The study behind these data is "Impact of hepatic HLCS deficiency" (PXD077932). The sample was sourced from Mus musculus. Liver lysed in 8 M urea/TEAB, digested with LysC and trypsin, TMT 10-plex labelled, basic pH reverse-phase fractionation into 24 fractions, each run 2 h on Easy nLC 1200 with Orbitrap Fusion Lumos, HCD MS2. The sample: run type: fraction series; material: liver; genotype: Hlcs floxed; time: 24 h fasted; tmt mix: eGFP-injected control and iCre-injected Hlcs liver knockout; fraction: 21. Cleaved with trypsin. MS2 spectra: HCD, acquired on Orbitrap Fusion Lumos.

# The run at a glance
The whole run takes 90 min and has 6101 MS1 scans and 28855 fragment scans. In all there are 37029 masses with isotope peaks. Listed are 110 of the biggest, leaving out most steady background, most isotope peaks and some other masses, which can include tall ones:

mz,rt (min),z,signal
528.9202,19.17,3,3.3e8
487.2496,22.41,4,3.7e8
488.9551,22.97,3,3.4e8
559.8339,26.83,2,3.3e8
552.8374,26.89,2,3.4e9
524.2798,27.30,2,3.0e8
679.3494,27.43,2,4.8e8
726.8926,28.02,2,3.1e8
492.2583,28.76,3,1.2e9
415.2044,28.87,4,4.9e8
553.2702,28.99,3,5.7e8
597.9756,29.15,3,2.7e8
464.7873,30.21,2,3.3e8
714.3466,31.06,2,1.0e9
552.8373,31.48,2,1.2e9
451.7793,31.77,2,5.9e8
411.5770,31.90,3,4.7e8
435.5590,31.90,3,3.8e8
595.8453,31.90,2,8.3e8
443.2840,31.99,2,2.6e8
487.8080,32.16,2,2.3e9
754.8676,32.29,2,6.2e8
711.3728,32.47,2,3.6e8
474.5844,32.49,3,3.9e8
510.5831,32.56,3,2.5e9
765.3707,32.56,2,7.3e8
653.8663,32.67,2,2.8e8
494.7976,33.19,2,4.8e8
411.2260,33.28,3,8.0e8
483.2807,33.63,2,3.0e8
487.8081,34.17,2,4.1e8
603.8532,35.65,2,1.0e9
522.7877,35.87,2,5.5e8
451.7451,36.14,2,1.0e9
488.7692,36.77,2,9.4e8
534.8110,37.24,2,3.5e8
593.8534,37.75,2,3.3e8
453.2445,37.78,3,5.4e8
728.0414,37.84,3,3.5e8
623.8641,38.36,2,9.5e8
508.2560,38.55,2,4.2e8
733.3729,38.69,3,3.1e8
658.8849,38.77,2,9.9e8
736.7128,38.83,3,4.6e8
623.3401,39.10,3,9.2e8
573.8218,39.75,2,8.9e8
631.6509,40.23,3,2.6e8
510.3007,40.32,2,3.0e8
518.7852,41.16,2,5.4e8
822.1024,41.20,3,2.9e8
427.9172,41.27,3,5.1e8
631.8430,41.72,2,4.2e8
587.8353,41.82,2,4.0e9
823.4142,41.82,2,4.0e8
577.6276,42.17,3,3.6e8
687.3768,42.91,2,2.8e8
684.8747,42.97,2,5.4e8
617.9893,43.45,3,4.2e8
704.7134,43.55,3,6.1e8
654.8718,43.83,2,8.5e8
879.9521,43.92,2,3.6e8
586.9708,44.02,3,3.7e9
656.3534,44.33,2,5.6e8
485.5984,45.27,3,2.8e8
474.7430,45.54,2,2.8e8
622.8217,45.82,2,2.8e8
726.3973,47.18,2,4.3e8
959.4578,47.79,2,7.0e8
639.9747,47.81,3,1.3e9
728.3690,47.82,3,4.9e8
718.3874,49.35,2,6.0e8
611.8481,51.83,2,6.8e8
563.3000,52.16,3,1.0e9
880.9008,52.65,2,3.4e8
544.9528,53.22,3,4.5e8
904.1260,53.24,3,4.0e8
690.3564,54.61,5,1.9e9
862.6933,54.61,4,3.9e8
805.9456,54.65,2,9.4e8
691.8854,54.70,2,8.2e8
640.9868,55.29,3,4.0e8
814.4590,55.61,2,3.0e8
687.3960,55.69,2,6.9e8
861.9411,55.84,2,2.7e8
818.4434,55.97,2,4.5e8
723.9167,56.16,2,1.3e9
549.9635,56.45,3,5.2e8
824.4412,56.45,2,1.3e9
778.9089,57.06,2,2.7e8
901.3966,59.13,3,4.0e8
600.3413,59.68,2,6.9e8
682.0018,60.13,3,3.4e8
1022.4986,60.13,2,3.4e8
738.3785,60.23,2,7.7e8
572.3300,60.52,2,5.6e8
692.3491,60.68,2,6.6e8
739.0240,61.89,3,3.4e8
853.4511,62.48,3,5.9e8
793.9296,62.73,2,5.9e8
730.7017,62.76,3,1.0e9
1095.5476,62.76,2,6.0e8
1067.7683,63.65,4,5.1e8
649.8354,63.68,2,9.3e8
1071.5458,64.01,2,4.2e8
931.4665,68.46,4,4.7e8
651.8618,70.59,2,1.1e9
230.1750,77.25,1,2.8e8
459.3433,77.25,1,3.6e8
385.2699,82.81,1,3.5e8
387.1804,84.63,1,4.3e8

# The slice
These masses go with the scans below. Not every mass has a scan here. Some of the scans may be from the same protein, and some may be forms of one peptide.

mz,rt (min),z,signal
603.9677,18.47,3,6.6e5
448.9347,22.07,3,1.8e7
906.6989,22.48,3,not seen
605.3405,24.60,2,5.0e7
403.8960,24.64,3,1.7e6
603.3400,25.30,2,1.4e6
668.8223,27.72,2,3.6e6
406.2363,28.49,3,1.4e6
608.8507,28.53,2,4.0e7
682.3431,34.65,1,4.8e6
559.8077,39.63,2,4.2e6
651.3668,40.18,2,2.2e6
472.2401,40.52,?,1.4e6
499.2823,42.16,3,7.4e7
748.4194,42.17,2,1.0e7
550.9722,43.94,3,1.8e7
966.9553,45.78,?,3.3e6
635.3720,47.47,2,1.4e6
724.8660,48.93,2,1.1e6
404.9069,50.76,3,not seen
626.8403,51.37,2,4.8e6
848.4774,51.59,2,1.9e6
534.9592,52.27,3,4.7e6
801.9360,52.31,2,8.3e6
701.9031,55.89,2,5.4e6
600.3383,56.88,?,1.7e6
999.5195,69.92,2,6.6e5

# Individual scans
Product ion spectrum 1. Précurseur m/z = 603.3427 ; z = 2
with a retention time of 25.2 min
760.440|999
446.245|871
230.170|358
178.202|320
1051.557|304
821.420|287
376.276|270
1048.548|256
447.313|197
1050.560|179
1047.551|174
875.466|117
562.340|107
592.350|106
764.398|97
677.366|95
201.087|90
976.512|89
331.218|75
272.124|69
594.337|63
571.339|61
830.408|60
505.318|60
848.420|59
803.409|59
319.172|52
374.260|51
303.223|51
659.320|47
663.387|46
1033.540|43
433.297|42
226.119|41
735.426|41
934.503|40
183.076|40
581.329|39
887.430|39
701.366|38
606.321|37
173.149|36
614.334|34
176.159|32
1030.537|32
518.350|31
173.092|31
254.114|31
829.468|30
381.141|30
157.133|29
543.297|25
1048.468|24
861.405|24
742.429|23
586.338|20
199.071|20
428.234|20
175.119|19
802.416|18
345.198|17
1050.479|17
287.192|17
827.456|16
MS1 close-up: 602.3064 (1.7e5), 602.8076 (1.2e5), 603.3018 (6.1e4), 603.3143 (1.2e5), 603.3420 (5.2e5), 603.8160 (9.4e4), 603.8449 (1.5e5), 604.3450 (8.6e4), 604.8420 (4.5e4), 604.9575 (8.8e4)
Sequences that fit:
* (tmt)-TDPASEK(tmt) (prob. 99%)
Protein: Rap1 GTPase-GDP dissociation stimulator 1 (Rap1gds1, E9Q912)
Peak assignments:
m/z 376.276: y1
m/z 505.318: y2
m/z 592.350: y3
m/z 663.387: y4
m/z 760.440: y5
m/z 875.466: y6
m/z 331.218: b1
m/z 446.245: b2
m/z 543.297: b3
m/z 614.334: b4
m/z 701.366: b5
m/z 830.408: b6
m/z 742.429: y5-H2O
m/z 428.234: b2-H2O
m/z 303.223: a1
m/z 586.338: a4
m/z 802.416: a6
m/z 594.337: prec-H2O++
m/z 230.170: cleaved tag

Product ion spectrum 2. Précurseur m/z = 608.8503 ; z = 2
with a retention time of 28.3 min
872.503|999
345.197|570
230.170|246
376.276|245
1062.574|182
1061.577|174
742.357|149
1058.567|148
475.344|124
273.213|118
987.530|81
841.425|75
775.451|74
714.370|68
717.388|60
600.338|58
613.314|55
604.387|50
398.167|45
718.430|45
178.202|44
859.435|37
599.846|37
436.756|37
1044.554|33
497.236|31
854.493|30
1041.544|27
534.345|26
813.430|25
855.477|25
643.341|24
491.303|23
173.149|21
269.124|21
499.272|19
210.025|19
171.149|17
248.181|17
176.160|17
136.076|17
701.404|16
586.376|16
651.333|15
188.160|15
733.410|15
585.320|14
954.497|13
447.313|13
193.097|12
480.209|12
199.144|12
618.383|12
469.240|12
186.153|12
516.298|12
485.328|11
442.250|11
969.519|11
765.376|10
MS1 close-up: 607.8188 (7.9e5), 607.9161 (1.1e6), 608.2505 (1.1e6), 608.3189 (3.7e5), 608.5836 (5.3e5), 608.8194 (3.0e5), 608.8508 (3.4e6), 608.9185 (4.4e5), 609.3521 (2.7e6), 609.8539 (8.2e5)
Sequences that fit:
* (tmt)-DPGNEVK(tmt) (prob. 99%)
Protein: Enoyl-CoA delta isomerase 2 (Eci2, Q9WUR2)
Peak assignments:
m/z 376.276: y1
m/z 475.344: y2
m/z 604.387: y3
m/z 718.430: y4
m/z 775.451: y5
m/z 872.503: y6
m/z 436.756: y6++
m/z 345.197: b1
m/z 442.250: b2
m/z 499.272: b3
m/z 613.314: b4
m/z 742.357: b5
m/z 841.425: b6
m/z 586.376: y3-H2O
m/z 701.404: y4-NH3
m/z 854.493: y6-H2O
m/z 855.477: y6-NH3
m/z 585.320: a4
m/z 813.430: a6
m/z 599.846: prec-H2O++
m/z 600.338: prec-NH3++
m/z 269.124: internal-PGN
m/z 398.167: internal-PGNE
m/z 497.236: internal-PGNEV
m/z 230.170: cleaved tag

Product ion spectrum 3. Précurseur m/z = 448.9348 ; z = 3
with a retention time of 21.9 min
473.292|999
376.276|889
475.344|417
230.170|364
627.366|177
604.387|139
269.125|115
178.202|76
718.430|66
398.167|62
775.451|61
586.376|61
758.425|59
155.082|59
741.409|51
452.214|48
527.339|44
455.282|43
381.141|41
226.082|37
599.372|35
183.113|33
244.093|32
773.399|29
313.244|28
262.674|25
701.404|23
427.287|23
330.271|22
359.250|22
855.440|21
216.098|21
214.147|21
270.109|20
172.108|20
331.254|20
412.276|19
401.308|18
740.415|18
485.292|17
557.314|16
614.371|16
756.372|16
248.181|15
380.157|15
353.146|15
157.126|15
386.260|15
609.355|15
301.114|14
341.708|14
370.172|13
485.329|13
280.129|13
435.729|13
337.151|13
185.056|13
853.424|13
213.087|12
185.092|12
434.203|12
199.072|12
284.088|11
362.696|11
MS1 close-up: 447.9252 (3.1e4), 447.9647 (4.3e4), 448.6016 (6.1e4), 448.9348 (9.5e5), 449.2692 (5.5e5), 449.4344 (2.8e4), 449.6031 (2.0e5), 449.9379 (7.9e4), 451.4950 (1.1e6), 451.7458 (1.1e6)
Sequences that fit:
* (tmt)-KDPGNEVK(tmt) (prob. 50%)
* K(tmt)DPGNEVK(tmt) (prob. 45%)
Protein: Enoyl-CoA delta isomerase 2 (Eci2, Q9WUR2)
Peak assignments for the first candidate:
m/z 376.276: y1
m/z 475.344: y2
m/z 604.387: y3
m/z 718.430: y4
m/z 775.451: y5
m/z 473.292: b2
m/z 627.366: b4
m/z 741.409: b5
m/z 435.729: b6++
m/z 359.250: y1-NH3
m/z 586.376: y3-H2O
m/z 701.404: y4-NH3
m/z 758.425: y5-NH3
m/z 455.282: b2-H2O
m/z 609.355: b4-H2O
m/z 362.696: b5-NH3++
m/z 853.424: b6-NH3
m/z 330.271: a1
m/z 599.372: a4
m/z 155.082: internal-PG
m/z 185.092: internal-DP-CO
m/z 213.087: internal-DP
m/z 216.098: internal-NE-CO
m/z 226.082: internal-NE-H2O
m/z 244.093: internal-NE
m/z 269.125: internal-PGN
m/z 270.109: internal-DPG
m/z 301.114: internal-GNE
m/z 398.167: internal-PGNE
m/z 230.170: cleaved tag

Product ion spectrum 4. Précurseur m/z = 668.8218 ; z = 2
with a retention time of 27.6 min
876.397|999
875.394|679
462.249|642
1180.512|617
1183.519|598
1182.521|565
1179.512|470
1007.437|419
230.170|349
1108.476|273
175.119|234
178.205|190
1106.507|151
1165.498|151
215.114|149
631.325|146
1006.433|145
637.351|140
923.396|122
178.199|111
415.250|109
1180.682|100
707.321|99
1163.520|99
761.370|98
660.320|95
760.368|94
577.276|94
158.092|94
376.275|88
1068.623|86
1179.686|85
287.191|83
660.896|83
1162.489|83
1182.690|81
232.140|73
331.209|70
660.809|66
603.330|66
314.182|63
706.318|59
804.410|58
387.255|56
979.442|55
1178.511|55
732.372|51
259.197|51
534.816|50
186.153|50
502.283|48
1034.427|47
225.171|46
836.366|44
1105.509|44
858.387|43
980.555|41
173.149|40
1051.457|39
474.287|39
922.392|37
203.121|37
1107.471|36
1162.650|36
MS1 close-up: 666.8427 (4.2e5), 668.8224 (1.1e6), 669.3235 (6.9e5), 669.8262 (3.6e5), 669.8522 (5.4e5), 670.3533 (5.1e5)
Sequences that fit:
* (tmt)-GQSEEDMVGR (prob. 99%)
Protein: Xanthine dehydrogenase/oxidase (Xdh, Q00519)
Peak assignments:
m/z 175.119: y1
m/z 232.140: y2
m/z 331.209: y3
m/z 462.249: y4
m/z 577.276: y5
m/z 706.318: y6
m/z 922.392: y8
m/z 287.191: b1
m/z 415.250: b2
m/z 502.283: b3
m/z 631.325: b4
m/z 760.368: b5
m/z 875.394: b6
m/z 1006.433: b7
m/z 1105.509: b8
m/z 158.092: y1-NH3
m/z 215.114: y2-NH3
m/z 314.182: y3-NH3
m/z 259.197: a1
m/z 387.255: a2
m/z 474.287: a3
m/z 603.330: a4
m/z 732.372: a5
m/z 230.170: cleaved tag

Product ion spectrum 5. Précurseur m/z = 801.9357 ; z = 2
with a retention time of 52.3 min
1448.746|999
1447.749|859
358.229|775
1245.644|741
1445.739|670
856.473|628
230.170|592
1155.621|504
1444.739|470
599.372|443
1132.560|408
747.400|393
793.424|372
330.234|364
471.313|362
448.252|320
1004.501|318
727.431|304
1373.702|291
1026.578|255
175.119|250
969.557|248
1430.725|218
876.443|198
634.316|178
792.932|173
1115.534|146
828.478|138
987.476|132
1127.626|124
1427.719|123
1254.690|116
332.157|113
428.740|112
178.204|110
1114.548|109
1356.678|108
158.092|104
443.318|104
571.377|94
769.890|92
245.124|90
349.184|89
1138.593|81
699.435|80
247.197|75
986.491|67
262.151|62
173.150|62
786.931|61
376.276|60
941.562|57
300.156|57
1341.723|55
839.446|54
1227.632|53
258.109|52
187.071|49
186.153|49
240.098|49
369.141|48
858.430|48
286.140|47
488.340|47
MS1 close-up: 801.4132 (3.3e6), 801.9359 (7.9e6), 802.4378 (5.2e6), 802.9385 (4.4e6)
Sequences that fit:
* (tmt)-QLQQELGEVSSR (prob. 99%)
Protein: Apolipoprotein A-V (Apoa5, Q8C7G5)
Peak assignments:
m/z 175.119: y1
m/z 262.151: y2
m/z 349.184: y3
m/z 448.252: y4
m/z 634.316: y6
m/z 747.400: y7
m/z 876.443: y8
m/z 1004.501: y9
m/z 1132.560: y10
m/z 1245.644: y11
m/z 358.229: b1
m/z 471.313: b2
m/z 599.372: b3
m/z 727.431: b4
m/z 856.473: b5
m/z 969.557: b6
m/z 1026.578: b7
m/z 1155.621: b8
m/z 1254.690: b9
m/z 1341.723: b10
m/z 158.092: y1-NH3
m/z 245.124: y2-NH3
m/z 332.157: y3-NH3
m/z 858.430: y8-H2O
m/z 986.491: y9-H2O
m/z 987.476: y9-NH3
m/z 1114.548: y10-H2O
m/z 1115.534: y10-NH3
m/z 1227.632: y11-H2O
m/z 839.446: b5-NH3
m/z 1138.593: b8-NH3
m/z 330.234: a1
m/z 443.318: a2
m/z 571.377: a3
m/z 699.435: a4
m/z 828.478: a5
m/z 941.562: a6
m/z 1127.626: a8
m/z 792.932: prec-H2O++
m/z 793.424: prec-NH3++
m/z 187.071: internal-GE
m/z 240.098: internal-QE-H2O
m/z 258.109: internal-QE
m/z 286.140: internal-GEV
m/z 300.156: internal-ELG
m/z 230.170: cleaved tag

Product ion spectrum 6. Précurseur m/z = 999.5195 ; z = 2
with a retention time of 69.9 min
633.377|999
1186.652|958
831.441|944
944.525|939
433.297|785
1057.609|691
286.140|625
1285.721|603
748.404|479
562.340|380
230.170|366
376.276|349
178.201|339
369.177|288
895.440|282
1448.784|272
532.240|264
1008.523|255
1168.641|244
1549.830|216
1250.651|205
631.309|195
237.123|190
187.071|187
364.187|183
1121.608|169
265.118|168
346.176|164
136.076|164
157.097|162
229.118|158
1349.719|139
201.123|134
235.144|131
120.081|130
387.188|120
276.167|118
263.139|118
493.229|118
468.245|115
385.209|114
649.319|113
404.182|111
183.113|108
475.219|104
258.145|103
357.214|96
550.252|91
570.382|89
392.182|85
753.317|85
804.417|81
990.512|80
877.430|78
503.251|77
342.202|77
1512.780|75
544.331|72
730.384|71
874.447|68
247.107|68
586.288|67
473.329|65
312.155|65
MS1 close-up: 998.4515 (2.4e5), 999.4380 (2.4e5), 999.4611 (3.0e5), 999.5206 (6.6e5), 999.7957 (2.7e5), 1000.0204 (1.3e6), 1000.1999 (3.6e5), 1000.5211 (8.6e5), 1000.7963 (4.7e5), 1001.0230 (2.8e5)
Sequences that fit:
* VGEVTYVELLM(ox)DAEGK(tmt) (prob. 99%)
Protein: Heterogeneous nuclear ribonucleoprotein M (Hnrnpm, Q9D0E1)
Peak assignments:
m/z 376.276: y1
m/z 433.297: y2
m/z 562.340: y3
m/z 633.377: y4
m/z 748.404: y5
m/z 895.440: y6
m/z 1008.523: y7
m/z 1121.608: y8
m/z 1349.719: y10
m/z 1512.780: y11
m/z 157.097: b2
m/z 286.140: b3
m/z 385.209: b4
m/z 649.319: b6
m/z 877.430: b8
m/z 990.512: b9
m/z 544.331: y3-H2O
m/z 831.441: y6-CH4SO
m/z 944.525: y7-CH4SO
m/z 1057.609: y8-CH4SO
m/z 1186.652: y9-CH4SO
m/z 1285.721: y10-CH4SO
m/z 1448.784: y11-CH4SO
m/z 1549.830: y12-CH4SO
m/z 468.245: b5-H2O
m/z 631.309: b6-H2O
m/z 730.384: b7-H2O
m/z 258.145: a3
m/z 357.214: a4
m/z 342.202: internal-VEL
m/z 346.176: internal-VTY-H2O
m/z 364.187: internal-VTY
m/z 387.188: internal-GEVT
m/z 392.182: internal-YVE
m/z 493.229: internal-EVTY
m/z 503.251: internal-ELLM(ox)
m/z 136.076: immonium Y
m/z 230.170: cleaved tag

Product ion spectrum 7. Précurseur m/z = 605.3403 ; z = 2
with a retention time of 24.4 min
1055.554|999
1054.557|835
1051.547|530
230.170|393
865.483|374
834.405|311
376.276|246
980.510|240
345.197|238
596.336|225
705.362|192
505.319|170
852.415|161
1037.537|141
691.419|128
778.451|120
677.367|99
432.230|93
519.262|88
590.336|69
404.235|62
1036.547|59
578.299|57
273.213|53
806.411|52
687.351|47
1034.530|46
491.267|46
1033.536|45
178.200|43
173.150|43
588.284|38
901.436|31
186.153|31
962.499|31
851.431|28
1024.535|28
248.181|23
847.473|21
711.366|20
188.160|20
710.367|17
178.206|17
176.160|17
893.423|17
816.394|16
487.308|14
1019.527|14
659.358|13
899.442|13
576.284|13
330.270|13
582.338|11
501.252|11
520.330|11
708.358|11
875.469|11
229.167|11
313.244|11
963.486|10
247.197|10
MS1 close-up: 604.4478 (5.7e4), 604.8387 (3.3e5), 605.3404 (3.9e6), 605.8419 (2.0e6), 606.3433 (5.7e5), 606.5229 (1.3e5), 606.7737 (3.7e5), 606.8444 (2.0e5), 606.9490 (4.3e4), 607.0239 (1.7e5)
Sequences that fit:
* (tmt)-DSSSVEK(tmt) (prob. 98%)
Protein: Heterogeneous nuclear ribonucleoprotein A/B (Hnrnpab, Q99020)
Peak assignments:
m/z 376.276: y1
m/z 505.319: y2
m/z 691.419: y4
m/z 778.451: y5
m/z 865.483: y6
m/z 345.197: b1
m/z 432.230: b2
m/z 519.262: b3
m/z 705.362: b5
m/z 834.405: b6
m/z 487.308: y2-H2O
m/z 847.473: y6-H2O
m/z 501.252: b3-H2O
m/z 588.284: b4-H2O
m/z 687.351: b5-H2O
m/z 816.394: b6-H2O
m/z 404.235: a2
m/z 491.267: a3
m/z 677.367: a5
m/z 806.411: a6
m/z 596.336: prec-H2O++
m/z 230.170: cleaved tag

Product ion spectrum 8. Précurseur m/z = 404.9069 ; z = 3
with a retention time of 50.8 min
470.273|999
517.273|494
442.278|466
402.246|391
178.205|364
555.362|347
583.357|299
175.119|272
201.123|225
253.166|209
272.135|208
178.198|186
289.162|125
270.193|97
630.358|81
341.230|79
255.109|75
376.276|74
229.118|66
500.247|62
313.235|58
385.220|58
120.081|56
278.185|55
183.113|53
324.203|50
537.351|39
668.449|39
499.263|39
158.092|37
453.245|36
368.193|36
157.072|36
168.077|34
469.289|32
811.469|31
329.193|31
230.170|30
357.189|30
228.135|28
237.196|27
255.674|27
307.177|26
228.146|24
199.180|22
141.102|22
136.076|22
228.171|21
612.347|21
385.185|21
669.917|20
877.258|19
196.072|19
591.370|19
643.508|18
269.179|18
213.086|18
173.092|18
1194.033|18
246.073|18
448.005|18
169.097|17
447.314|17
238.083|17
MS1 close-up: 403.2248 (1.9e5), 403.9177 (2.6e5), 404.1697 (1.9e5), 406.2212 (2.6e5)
Sequences that fit:
* LRAELLDLNR (prob. 99%)
Protein: Myogenesis-regulating glycosidase (Myorg, Q69ZQ1)
Peak assignments:
m/z 175.119: y1
m/z 289.162: y2
m/z 402.246: y3
m/z 517.273: y4
m/z 630.358: y5
m/z 270.193: b2
m/z 341.230: b3
m/z 470.273: b4
m/z 583.357: b5
m/z 811.469: b7
m/z 158.092: y1-NH3
m/z 272.135: y2-NH3
m/z 385.220: y3-NH3
m/z 499.263: y4-H2O
m/z 500.247: y4-NH3
m/z 612.347: y5-H2O
m/z 253.166: b2-NH3
m/z 324.203: b3-NH3
m/z 453.245: b4-NH3
m/z 313.235: a3
m/z 442.278: a4
m/z 555.362: a5
m/z 201.123: internal-LD-CO
m/z 228.135: internal-LN
m/z 228.146: internal-RA
m/z 229.118: internal-LD
m/z 357.189: internal-RAE

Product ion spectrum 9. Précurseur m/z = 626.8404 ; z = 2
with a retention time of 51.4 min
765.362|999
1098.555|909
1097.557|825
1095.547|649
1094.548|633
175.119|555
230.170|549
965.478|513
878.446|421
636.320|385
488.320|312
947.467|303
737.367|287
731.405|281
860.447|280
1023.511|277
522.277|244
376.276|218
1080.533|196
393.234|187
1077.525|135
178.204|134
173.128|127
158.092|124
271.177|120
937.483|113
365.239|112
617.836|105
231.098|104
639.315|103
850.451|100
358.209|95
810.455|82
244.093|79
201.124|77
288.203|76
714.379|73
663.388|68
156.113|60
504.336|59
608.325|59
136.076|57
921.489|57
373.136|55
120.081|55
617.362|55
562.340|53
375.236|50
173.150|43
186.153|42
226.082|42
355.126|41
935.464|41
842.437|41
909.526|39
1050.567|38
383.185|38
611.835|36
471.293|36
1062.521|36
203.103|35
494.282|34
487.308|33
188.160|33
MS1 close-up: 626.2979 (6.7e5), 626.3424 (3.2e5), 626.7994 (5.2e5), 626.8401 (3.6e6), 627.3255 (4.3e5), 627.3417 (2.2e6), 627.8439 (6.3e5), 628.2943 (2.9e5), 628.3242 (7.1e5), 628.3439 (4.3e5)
Sequences that fit:
* (tmt)-YENELSLR (prob. 99%)
Protein: Xanthine dehydrogenase/oxidase (Xdh, Q00519)
Peak assignments:
m/z 175.119: y1
m/z 288.203: y2
m/z 375.236: y3
m/z 488.320: y4
m/z 617.362: y5
m/z 731.405: y6
m/z 860.447: y7
m/z 393.234: b1
m/z 522.277: b2
m/z 636.320: b3
m/z 765.362: b4
m/z 878.446: b5
m/z 965.478: b6
m/z 158.092: y1-NH3
m/z 271.177: y2-NH3
m/z 358.209: y3-NH3
m/z 471.293: y4-NH3
m/z 714.379: y6-NH3
m/z 842.437: y7-H2O
m/z 947.467: b6-H2O
m/z 365.239: a1
m/z 494.282: a2
m/z 608.325: a3
m/z 737.367: a4
m/z 850.451: a5
m/z 937.483: a6
m/z 617.836: prec-H2O++
m/z 173.128: internal-LS-CO
m/z 201.124: internal-LS
m/z 226.082: internal-EN-H2O
m/z 244.093: internal-EN
m/z 355.126: internal-ENE-H2O
m/z 373.136: internal-ENE
m/z 136.076: immonium Y
m/z 230.170: cleaved tag

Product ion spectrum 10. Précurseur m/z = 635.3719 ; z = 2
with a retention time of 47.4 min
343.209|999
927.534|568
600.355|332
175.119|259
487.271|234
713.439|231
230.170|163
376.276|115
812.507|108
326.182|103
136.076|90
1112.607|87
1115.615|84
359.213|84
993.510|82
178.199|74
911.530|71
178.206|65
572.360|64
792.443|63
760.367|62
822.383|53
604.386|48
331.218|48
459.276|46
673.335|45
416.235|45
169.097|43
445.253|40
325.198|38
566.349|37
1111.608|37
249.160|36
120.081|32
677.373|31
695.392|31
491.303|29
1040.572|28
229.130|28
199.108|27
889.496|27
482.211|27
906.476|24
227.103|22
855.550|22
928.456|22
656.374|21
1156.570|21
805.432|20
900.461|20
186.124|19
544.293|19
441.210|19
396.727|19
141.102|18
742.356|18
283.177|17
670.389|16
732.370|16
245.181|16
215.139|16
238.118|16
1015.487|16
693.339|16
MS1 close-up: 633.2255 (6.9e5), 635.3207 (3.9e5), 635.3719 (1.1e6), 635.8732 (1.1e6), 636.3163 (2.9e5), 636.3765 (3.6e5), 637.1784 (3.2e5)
Sequences that fit:
* (tmt)-EGAIIVDPAR (prob. 99%)
Protein: Protein unc-45 homolog A (Unc45a, Q99KD5)
Peak assignments:
m/z 175.119: y1
m/z 343.209: y3
m/z 670.389: y6
m/z 911.530: y9
m/z 359.213: b1
m/z 416.235: b2
m/z 487.271: b3
m/z 600.355: b4
m/z 713.439: b5
m/z 812.507: b6
m/z 927.534: b7
m/z 229.130: y2-NH3
m/z 325.198: y3-H2O
m/z 326.182: y3-NH3
m/z 441.210: y4-NH3
m/z 331.218: a1
m/z 459.276: a3
m/z 572.360: a4
m/z 141.102: internal-PA-CO
m/z 169.097: internal-PA
m/z 230.170: cleaved tag

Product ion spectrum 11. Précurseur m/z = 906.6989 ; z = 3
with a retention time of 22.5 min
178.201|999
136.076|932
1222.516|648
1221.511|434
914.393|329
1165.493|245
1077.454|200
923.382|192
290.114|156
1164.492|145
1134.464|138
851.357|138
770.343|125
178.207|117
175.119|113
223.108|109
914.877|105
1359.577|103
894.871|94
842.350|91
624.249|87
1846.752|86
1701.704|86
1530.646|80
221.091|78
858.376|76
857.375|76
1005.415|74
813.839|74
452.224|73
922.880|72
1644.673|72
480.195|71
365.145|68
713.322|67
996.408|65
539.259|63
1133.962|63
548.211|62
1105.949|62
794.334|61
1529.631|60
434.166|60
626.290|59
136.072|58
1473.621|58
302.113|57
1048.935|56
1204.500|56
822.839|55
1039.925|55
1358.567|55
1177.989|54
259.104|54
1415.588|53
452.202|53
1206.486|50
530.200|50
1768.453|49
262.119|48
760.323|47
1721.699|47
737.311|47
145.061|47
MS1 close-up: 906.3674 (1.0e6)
Sequences that fit: unidentified

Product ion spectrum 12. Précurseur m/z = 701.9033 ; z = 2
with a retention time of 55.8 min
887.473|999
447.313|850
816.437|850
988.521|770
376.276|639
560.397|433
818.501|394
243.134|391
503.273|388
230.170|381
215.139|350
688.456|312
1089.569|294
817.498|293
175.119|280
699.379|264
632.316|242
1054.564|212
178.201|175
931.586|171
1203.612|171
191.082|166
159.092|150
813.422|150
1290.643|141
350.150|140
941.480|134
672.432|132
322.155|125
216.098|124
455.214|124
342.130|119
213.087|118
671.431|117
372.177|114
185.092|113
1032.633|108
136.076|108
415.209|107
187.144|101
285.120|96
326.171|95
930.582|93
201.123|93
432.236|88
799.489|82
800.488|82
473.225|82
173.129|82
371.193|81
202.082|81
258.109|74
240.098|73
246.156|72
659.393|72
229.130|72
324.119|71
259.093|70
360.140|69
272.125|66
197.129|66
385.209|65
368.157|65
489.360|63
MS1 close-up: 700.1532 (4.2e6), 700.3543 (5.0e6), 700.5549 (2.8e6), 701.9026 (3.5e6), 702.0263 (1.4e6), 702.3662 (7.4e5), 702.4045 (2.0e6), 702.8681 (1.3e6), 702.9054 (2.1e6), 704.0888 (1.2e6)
Sequences that fit:
* LEETLEQLAK(tmt) (prob. 95%)
Protein: Oxysterol-binding protein 1 (Osbp, Q3B7Z2) (or a close relative)
Peak assignments:
m/z 376.276: y1
m/z 447.313: y2
m/z 560.397: y3
m/z 688.456: y4
m/z 817.498: y5
m/z 930.582: y6
m/z 243.134: b2
m/z 372.177: b3
m/z 473.225: b4
m/z 671.431: y4-NH3
m/z 799.489: y5-H2O
m/z 455.214: b4-H2O
m/z 215.139: a2
m/z 342.130: internal-EET-H2O
m/z 360.140: internal-EET
m/z 371.193: internal-LEQ
m/z 230.170: cleaved tag
m/z 800.488: y5-H2O 13C

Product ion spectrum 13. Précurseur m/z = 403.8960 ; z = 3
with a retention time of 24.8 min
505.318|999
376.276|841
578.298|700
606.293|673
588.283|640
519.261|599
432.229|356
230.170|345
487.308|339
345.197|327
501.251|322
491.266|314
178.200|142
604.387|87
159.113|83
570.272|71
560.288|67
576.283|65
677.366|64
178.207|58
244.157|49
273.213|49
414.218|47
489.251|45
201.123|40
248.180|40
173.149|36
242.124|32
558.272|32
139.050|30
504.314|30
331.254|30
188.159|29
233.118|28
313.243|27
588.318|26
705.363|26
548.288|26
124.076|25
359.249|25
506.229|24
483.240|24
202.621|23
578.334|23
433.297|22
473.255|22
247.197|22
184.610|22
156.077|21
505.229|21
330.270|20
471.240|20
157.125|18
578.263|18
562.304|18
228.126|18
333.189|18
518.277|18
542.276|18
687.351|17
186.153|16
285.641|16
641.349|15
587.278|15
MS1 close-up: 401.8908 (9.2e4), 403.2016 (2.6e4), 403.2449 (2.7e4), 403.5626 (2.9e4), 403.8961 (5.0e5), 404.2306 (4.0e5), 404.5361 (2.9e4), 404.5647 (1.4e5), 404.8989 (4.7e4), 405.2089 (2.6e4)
Same neutral mass as scan 7, in a different charge state and at about the same time. The peaks in common include scan 7's b1, b2, b3, b5, y1 and y2.
Sequences that fit:
* (tmt)-DSSSVEK(tmt) (prob. 99%)
Protein: Heterogeneous nuclear ribonucleoprotein A/B (Hnrnpab, Q99020)
Peak assignments:
m/z 376.276: y1
m/z 505.318: y2
m/z 604.387: y3
m/z 345.197: b1
m/z 432.229: b2
m/z 519.261: b3
m/z 606.293: b4
m/z 705.363: b5
m/z 359.249: y1-NH3
m/z 487.308: y2-H2O
m/z 244.157: y2-H2O++
m/z 414.218: b2-H2O
m/z 501.251: b3-H2O
m/z 588.283: b4-H2O
m/z 687.351: b5-H2O
m/z 491.266: a3
m/z 578.298: a4
m/z 677.366: a5
m/z 230.170: cleaved tag

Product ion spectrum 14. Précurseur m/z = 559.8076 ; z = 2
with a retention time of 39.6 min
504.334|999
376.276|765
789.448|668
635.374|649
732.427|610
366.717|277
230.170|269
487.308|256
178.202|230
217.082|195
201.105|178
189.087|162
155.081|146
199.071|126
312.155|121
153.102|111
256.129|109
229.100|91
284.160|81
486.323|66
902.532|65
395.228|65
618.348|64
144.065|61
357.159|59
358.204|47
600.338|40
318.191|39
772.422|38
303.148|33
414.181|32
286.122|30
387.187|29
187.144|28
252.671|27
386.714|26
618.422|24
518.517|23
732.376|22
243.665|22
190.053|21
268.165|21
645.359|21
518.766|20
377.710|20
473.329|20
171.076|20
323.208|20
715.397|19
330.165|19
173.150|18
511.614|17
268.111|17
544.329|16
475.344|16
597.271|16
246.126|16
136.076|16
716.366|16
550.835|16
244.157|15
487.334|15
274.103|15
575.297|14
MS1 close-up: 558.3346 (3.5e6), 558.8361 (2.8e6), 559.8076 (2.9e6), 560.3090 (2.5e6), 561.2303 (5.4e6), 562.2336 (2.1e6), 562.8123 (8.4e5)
Sequences that fit:
* DTLGPMQK(tmt) (prob. 99%)
Protein: Eukaryotic translation initiation factor 3 subunit G (Eif3g, Q9Z1D1)
Peak assignments:
m/z 376.276: y1
m/z 504.334: y2
m/z 635.374: y3
m/z 732.427: y4
m/z 366.717: y4++
m/z 789.448: y5
m/z 395.228: y5++
m/z 902.532: y6
m/z 217.082: b2
m/z 330.165: b3
m/z 387.187: b4
m/z 486.323: y2-H2O
m/z 487.308: y2-NH3
m/z 618.348: y3-NH3
m/z 715.397: y4-NH3
m/z 358.204: y4-NH3++
m/z 772.422: y5-NH3
m/z 386.714: y5-NH3++
m/z 199.071: b2-H2O
m/z 312.155: b3-H2O
m/z 597.271: b6-H2O
m/z 189.087: a2
m/z 155.081: internal-GP
m/z 201.105: internal-PM-CO
m/z 229.100: internal-PM
m/z 268.165: internal-LGP
m/z 286.122: internal-GPM
m/z 357.159: internal-PMQ
m/z 414.181: internal-GPMQ
m/z 230.170: cleaved tag

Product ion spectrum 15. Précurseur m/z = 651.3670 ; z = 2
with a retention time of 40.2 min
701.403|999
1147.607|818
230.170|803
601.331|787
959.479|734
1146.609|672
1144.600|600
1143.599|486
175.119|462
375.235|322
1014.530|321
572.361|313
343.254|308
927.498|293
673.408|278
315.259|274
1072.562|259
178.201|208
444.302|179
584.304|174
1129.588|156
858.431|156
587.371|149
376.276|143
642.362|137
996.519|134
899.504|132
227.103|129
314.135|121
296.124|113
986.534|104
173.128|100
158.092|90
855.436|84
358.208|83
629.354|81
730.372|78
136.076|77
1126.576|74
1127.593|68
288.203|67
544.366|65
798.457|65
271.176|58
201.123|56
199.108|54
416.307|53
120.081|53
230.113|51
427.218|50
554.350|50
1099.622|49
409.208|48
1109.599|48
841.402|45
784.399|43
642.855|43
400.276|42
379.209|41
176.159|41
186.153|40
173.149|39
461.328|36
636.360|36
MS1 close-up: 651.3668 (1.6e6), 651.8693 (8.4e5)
Sequences that fit:
* (tmt)-LTQEPESIR (prob. 99%)
Protein: Clathrin light chain B (Cltb, Q6IRU5)
Peak assignments:
m/z 175.119: y1
m/z 288.203: y2
m/z 375.235: y3
m/z 601.331: y5
m/z 730.372: y6
m/z 858.431: y7
m/z 959.479: y8
m/z 343.254: b1
m/z 444.302: b2
m/z 572.361: b3
m/z 701.403: b4
m/z 798.457: b5
m/z 927.498: b6
m/z 1014.530: b7
m/z 158.092: y1-NH3
m/z 271.176: y2-NH3
m/z 358.208: y3-NH3
m/z 584.304: y5-NH3
m/z 841.402: y7-NH3
m/z 554.350: b3-H2O
m/z 996.519: b7-H2O
m/z 1109.599: b8-H2O
m/z 315.259: a1
m/z 416.307: a2
m/z 544.366: a3
m/z 673.408: a4
m/z 899.504: a6
m/z 986.534: a7
m/z 642.362: prec-H2O++
m/z 642.855: prec-NH3++
m/z 173.128: internal-SI-CO
m/z 199.108: internal-EP-CO
m/z 201.123: internal-SI
m/z 227.103: internal-EP
m/z 230.113: internal-TQ
m/z 296.124: internal-PES-H2O
m/z 314.135: internal-PES
m/z 427.218: internal-PESI
m/z 230.170: cleaved tag

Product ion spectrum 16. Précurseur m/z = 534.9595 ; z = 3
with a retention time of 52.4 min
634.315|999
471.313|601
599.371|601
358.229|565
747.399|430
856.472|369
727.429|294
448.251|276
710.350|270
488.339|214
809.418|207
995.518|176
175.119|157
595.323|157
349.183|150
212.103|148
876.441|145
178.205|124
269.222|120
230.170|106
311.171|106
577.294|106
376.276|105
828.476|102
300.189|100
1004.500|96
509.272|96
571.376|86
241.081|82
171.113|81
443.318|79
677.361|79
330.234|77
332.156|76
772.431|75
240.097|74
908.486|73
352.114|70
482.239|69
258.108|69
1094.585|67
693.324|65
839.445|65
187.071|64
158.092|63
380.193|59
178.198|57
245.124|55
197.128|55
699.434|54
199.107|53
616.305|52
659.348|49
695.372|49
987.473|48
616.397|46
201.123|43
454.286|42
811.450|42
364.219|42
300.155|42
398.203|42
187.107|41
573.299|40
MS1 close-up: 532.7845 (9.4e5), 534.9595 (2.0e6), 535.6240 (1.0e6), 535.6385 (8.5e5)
The same neutral mass as scan 5, in a different charge state and at about the same time. Shared peaks include scan 5's b5, y1, y3, y4, y6, y7, y8 and y9.
Sequences that fit:
* (tmt)-QLQQELGEVSSR (prob. 99%)
Protein: Apolipoprotein A-V (Apoa5, Q8C7G5)
Peak assignments:
m/z 175.119: y1
m/z 349.183: y3
m/z 448.251: y4
m/z 577.294: y5
m/z 634.315: y6
m/z 747.399: y7
m/z 876.441: y8
m/z 1004.500: y9
m/z 358.229: b1
m/z 471.313: b2
m/z 599.371: b3
m/z 727.429: b4
m/z 856.472: b5
m/z 158.092: y1-NH3
m/z 245.124: y2-NH3
m/z 332.156: y3-NH3
m/z 616.305: y6-H2O
m/z 987.473: y9-NH3
m/z 454.286: b2-NH3
m/z 839.445: b5-NH3
m/z 330.234: a1
m/z 443.318: a2
m/z 571.376: a3
m/z 699.434: a4
m/z 828.476: a5
m/z 171.113: internal-LG
m/z 187.071: internal-GE
m/z 187.107: internal-VS
m/z 240.097: internal-QE-H2O
m/z 258.108: internal-QE
m/z 300.155: internal-ELG
m/z 230.170: cleaved tag

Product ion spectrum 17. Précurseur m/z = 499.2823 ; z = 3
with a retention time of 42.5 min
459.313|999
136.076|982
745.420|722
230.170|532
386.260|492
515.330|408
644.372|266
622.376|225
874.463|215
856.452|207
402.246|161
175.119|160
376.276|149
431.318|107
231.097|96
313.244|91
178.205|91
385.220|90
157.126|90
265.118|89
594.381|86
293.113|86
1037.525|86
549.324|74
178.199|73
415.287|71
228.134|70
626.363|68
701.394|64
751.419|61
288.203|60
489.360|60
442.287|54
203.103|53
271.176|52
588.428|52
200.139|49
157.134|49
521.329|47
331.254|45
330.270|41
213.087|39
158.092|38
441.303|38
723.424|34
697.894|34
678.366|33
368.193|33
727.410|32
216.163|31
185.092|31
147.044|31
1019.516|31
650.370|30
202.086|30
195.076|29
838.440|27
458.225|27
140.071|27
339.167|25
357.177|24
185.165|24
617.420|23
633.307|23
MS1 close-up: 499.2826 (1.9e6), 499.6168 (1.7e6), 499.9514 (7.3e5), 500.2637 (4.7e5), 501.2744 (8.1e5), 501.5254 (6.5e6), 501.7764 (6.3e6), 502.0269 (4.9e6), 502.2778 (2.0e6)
Sequences that fit:
* TK(tmt)YETELNLR (prob. 99%)
Protein: Keratin, type I cytoskeletal 14 (KRT14, P02533, Homo sapiens) (or a close relative), a common contaminant
Peak assignments:
m/z 175.119: y1
m/z 288.203: y2
m/z 402.246: y3
m/z 515.330: y4
m/z 644.372: y5
m/z 745.420: y6
m/z 874.463: y7
m/z 1037.525: y8
m/z 697.894: y9++
m/z 459.313: b2
m/z 622.376: b3
m/z 751.419: b4
m/z 158.092: y1-NH3
m/z 271.176: y2-NH3
m/z 385.220: y3-NH3
m/z 626.363: y5-H2O
m/z 727.410: y6-H2O
m/z 856.452: y7-H2O
m/z 1019.516: y8-H2O
m/z 441.303: b2-H2O
m/z 442.287: b2-NH3
m/z 431.318: a2
m/z 594.381: a3
m/z 723.424: a4
m/z 200.139: internal-LN-CO
m/z 203.103: internal-ET-CO
m/z 213.087: internal-ET-H2O
m/z 228.134: internal-LN
m/z 231.097: internal-ET
m/z 265.118: internal-YE-CO
m/z 293.113: internal-YE
m/z 339.167: internal-ELN-H2O
m/z 357.177: internal-ELN
m/z 458.225: internal-TELN
m/z 521.329: internal-K(tmt)Y
m/z 650.370: internal-K(tmt)YE
m/z 136.076: immonium Y
m/z 230.170: cleaved tag

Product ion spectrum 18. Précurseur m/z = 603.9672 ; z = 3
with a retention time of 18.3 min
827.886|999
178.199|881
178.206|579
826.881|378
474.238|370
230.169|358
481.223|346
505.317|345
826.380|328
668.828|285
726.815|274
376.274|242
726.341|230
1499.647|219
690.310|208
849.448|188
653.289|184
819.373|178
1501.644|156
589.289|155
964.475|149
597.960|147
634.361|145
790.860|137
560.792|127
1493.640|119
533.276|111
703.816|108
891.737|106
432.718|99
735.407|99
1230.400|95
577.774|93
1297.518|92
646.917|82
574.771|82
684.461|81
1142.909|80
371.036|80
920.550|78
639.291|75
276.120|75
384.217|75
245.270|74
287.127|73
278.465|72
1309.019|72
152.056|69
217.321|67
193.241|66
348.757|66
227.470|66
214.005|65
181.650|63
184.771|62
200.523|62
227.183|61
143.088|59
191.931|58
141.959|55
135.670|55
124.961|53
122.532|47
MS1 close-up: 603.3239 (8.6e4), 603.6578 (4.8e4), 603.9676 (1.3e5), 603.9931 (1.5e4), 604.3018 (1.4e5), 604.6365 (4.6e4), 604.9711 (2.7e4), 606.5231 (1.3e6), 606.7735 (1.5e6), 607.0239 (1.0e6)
Sequences that fit:
* (tmt)-EDSERDNTEEK(tmt) (prob. 99%)
Protein: WW domain-binding protein 11 (Wbp11, Q923D5)
Peak assignments:
m/z 376.274: y1
m/z 505.317: y2
m/z 634.361: y3
m/z 735.407: y4
m/z 849.448: y5
m/z 964.475: y6
m/z 560.792: y7++
m/z 668.828: y9++
m/z 726.341: y10++
m/z 474.238: b2
m/z 690.310: b4
m/z 481.223: b6++
m/z 653.289: b9++
m/z 533.276: a3
m/z 597.960: prec-H2O+++
m/z 230.169: cleaved tag

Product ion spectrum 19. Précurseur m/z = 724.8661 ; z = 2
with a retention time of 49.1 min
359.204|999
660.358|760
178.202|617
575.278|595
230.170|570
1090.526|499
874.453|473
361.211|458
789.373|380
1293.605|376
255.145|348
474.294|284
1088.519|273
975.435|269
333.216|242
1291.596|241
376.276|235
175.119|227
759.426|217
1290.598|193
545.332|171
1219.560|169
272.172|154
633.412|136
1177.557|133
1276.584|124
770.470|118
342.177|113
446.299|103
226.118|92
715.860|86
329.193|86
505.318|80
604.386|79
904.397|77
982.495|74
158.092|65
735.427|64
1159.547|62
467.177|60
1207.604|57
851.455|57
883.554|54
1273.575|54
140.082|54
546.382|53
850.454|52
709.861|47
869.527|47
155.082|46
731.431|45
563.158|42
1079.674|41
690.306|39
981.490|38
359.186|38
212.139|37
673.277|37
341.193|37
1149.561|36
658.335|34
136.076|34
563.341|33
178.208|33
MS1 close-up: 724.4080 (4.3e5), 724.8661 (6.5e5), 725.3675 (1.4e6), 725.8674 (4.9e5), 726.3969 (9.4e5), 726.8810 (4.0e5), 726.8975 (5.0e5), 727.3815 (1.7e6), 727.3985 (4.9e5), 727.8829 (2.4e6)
Sequences that fit:
* (tmt)-MIADVDTDSPR (prob. 99%)
Protein: Apoptosis regulator BAX (Bax, Q07813)
Peak assignments:
m/z 175.119: y1
m/z 272.172: y2
m/z 359.204: y3
m/z 575.278: y5
m/z 690.306: y6
m/z 789.373: y7
m/z 904.397: y8
m/z 975.435: y9
m/z 1088.519: y10
m/z 361.211: b1
m/z 474.294: b2
m/z 545.332: b3
m/z 660.358: b4
m/z 759.426: b5
m/z 874.453: b6
m/z 1090.526: b8
m/z 1177.557: b9
m/z 158.092: y1-NH3
m/z 255.145: y2-NH3
m/z 341.193: y3-H2O
m/z 342.177: y3-NH3
m/z 673.277: y6-NH3
m/z 1159.547: b9-H2O
m/z 333.216: a1
m/z 446.299: a2
m/z 731.431: a5
m/z 1149.561: a9
m/z 715.860: prec-H2O++
m/z 230.170: cleaved tag

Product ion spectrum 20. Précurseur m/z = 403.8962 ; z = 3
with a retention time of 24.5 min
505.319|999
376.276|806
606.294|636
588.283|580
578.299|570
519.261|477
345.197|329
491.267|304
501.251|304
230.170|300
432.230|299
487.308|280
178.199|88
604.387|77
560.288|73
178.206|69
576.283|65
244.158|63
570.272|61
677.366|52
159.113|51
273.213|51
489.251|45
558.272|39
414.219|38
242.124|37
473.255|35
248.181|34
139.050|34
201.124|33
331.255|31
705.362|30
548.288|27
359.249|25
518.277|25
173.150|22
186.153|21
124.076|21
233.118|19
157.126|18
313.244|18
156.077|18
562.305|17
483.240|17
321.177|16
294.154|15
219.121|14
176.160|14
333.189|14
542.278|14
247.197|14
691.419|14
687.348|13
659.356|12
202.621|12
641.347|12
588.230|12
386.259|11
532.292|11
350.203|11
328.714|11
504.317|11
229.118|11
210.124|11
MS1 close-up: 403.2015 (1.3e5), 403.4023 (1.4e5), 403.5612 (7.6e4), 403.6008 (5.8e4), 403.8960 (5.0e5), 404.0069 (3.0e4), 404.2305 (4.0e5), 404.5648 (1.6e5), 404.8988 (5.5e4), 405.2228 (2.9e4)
The same precursor as scan 13 and at about the same time. Recurring here: that scan's b1, b2, b3, b4, b5, y1, y2 and y3.
Sequences that fit:
* (tmt)-DSSSVEK(tmt) (prob. 99%)
Protein: Heterogeneous nuclear ribonucleoprotein A/B (Hnrnpab, Q99020)
Peak assignments:
m/z 376.276: y1
m/z 505.319: y2
m/z 604.387: y3
m/z 691.419: y4
m/z 345.197: b1
m/z 432.230: b2
m/z 519.261: b3
m/z 606.294: b4
m/z 705.362: b5
m/z 359.249: y1-NH3
m/z 487.308: y2-H2O
m/z 244.158: y2-H2O++
m/z 414.219: b2-H2O
m/z 501.251: b3-H2O
m/z 588.283: b4-H2O
m/z 687.348: b5-H2O
m/z 491.267: a3
m/z 578.299: a4
m/z 677.366: a5
m/z 201.124: internal-VE-CO
m/z 229.118: internal-VE
m/z 230.170: cleaved tag

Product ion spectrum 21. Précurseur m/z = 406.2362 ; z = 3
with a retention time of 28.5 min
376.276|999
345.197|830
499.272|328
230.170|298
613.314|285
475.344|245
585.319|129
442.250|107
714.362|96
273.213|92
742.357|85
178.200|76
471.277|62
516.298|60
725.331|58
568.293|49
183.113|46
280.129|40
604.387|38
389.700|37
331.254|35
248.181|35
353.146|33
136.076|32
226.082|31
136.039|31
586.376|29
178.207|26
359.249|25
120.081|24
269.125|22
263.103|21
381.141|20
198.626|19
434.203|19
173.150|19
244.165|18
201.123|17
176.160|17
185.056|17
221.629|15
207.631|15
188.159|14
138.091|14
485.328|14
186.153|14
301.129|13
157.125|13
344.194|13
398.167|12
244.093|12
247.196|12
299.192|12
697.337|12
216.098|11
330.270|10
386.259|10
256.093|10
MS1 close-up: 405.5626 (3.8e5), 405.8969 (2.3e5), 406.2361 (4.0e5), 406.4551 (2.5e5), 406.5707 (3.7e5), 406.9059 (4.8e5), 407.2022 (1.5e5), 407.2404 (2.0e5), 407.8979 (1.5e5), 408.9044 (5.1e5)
The same neutral mass as scan 2, in a different charge state and at about the same time. Shared peaks include scan 2's b1, b2, b3, b4, b5, y1, y2 and y3.
Sequences that fit:
* (tmt)-DPGNEVK(tmt) (prob. 99%)
Protein: Enoyl-CoA delta isomerase 2 (Eci2, Q9WUR2)
Peak assignments:
m/z 376.276: y1
m/z 475.344: y2
m/z 604.387: y3
m/z 345.197: b1
m/z 442.250: b2
m/z 499.272: b3
m/z 613.314: b4
m/z 742.357: b5
m/z 359.249: y1-NH3
m/z 586.376: y3-H2O
m/z 725.331: b5-NH3
m/z 471.277: a3
m/z 585.319: a4
m/z 714.362: a5
m/z 216.098: internal-NE-CO
m/z 226.082: internal-NE-H2O
m/z 244.093: internal-NE
m/z 269.125: internal-PGN
m/z 398.167: internal-PGNE
m/z 230.170: cleaved tag

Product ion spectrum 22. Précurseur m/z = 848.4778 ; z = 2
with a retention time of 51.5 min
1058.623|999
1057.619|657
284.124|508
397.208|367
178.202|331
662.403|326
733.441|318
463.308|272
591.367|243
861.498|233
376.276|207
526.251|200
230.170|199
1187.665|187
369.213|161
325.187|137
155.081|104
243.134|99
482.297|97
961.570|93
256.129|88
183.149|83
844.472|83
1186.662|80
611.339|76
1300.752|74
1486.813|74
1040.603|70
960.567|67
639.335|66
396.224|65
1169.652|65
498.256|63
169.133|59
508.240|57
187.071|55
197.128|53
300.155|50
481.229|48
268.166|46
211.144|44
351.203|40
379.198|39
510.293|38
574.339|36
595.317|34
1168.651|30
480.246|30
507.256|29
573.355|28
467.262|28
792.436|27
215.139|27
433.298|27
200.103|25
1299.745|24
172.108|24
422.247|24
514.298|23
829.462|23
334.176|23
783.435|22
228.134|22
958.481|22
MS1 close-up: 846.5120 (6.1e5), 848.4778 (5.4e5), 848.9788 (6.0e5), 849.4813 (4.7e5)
Sequences that fit:
* LPGELEPVQAAQSK(tmt) (prob. 99%)
Protein: Eukaryotic translation initiation factor 3 subunit G (Eif3g, Q9Z1D1)
Peak assignments:
m/z 376.276: y1
m/z 463.308: y2
m/z 591.367: y3
m/z 662.403: y4
m/z 733.441: y5
m/z 861.498: y6
m/z 960.567: y7
m/z 1057.619: y8
m/z 1186.662: y9
m/z 1299.745: y10
m/z 211.144: b2
m/z 268.166: b3
m/z 397.208: b4
m/z 510.293: b5
m/z 639.335: b6
m/z 573.355: y3-H2O
m/z 574.339: y3-NH3
m/z 844.472: y6-NH3
m/z 1040.603: y8-NH3
m/z 1168.651: y9-H2O
m/z 379.198: b4-H2O
m/z 183.149: a2
m/z 369.213: a4
m/z 482.297: a5
m/z 611.339: a6
m/z 155.081: internal-PG
m/z 169.133: internal-PV-CO
m/z 172.108: internal-QA-CO
m/z 187.071: internal-GE
m/z 197.128: internal-PV
m/z 200.103: internal-QA
m/z 215.139: internal-EL-CO
m/z 228.134: internal-VQ
m/z 243.134: internal-EL
m/z 284.124: internal-PGE
m/z 300.155: internal-GEL
m/z 325.187: internal-PVQ
m/z 396.224: internal-PVQA
m/z 467.262: internal-PVQAA
m/z 526.251: internal-PGELE
m/z 595.317: internal-PVQAAQ
m/z 230.170: cleaved tag

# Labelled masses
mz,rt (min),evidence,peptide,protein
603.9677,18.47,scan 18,(tmt)-EDSERDNTEEK(tmt),Wbp11
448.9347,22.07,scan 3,(tmt)-KDPGNEVK(tmt) (site uncertain),Eci2
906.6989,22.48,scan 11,unknown,-
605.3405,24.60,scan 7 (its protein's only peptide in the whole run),(tmt)-DSSSVEK(tmt),Hnrnpab (rests on one peptide)
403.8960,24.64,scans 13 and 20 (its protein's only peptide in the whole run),(tmt)-DSSSVEK(tmt),Hnrnpab (rests on one peptide)
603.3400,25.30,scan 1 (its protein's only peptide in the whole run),(tmt)-TDPASEK(tmt),Rap1gds1 (rests on one peptide)
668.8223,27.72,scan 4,(tmt)-GQSEEDMVGR,Xdh
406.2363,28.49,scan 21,(tmt)-DPGNEVK(tmt),Eci2
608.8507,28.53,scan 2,(tmt)-DPGNEVK(tmt),Eci2
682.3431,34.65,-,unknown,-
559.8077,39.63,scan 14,DTLGPMQK(tmt),Eif3g
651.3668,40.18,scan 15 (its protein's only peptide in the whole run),(tmt)-LTQEPESIR,Cltb (rests on one peptide)
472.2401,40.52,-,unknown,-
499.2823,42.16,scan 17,TK(tmt)YETELNLR,"KRT14 of Homo sapiens (or a close relative), a contaminant"
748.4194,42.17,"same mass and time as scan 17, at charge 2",TK(tmt)YETELNLR,"KRT14 of Homo sapiens (or a close relative), a contaminant"
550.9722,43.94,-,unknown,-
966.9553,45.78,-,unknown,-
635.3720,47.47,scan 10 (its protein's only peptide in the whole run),(tmt)-EGAIIVDPAR,Unc45a (rests on one peptide)
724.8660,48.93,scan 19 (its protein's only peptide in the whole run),(tmt)-MIADVDTDSPR,Bax (rests on one peptide)
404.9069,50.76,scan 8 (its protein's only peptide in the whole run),LRAELLDLNR,Myorg (rests on one peptide)
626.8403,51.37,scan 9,(tmt)-YENELSLR,Xdh
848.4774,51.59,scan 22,LPGELEPVQAAQSK(tmt),Eif3g
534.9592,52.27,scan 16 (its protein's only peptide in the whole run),(tmt)-QLQQELGEVSSR,Apoa5 (rests on one peptide)
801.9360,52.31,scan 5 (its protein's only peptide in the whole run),(tmt)-QLQQELGEVSSR,Apoa5 (rests on one peptide)
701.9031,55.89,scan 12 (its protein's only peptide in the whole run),LEETLEQLAK(tmt),Osbp (or a close relative) (rests on one peptide)
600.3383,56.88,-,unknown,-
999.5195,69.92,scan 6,VGEVTYVELLM(ox)DAEGK(tmt),Hnrnpm

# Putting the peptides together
- Scans 2, 3 and 21: 2 peptides of Enoyl-CoA delta isomerase 2 (Eci2, Q9WUR2). These scans cover residues 53-60 of its 391 residues.
- Scans 4 and 9: 2 peptides of Xanthine dehydrogenase/oxidase (Xdh, Q00519). These scans cover residues 569-578 and 602-609 of its 1335 residues.
- Scans 14 and 22: 2 peptides of Eukaryotic translation initiation factor 3 subunit G (Eif3g, Q9Z1D1). These scans cover residues 173-180 and 196-209 of its 320 residues.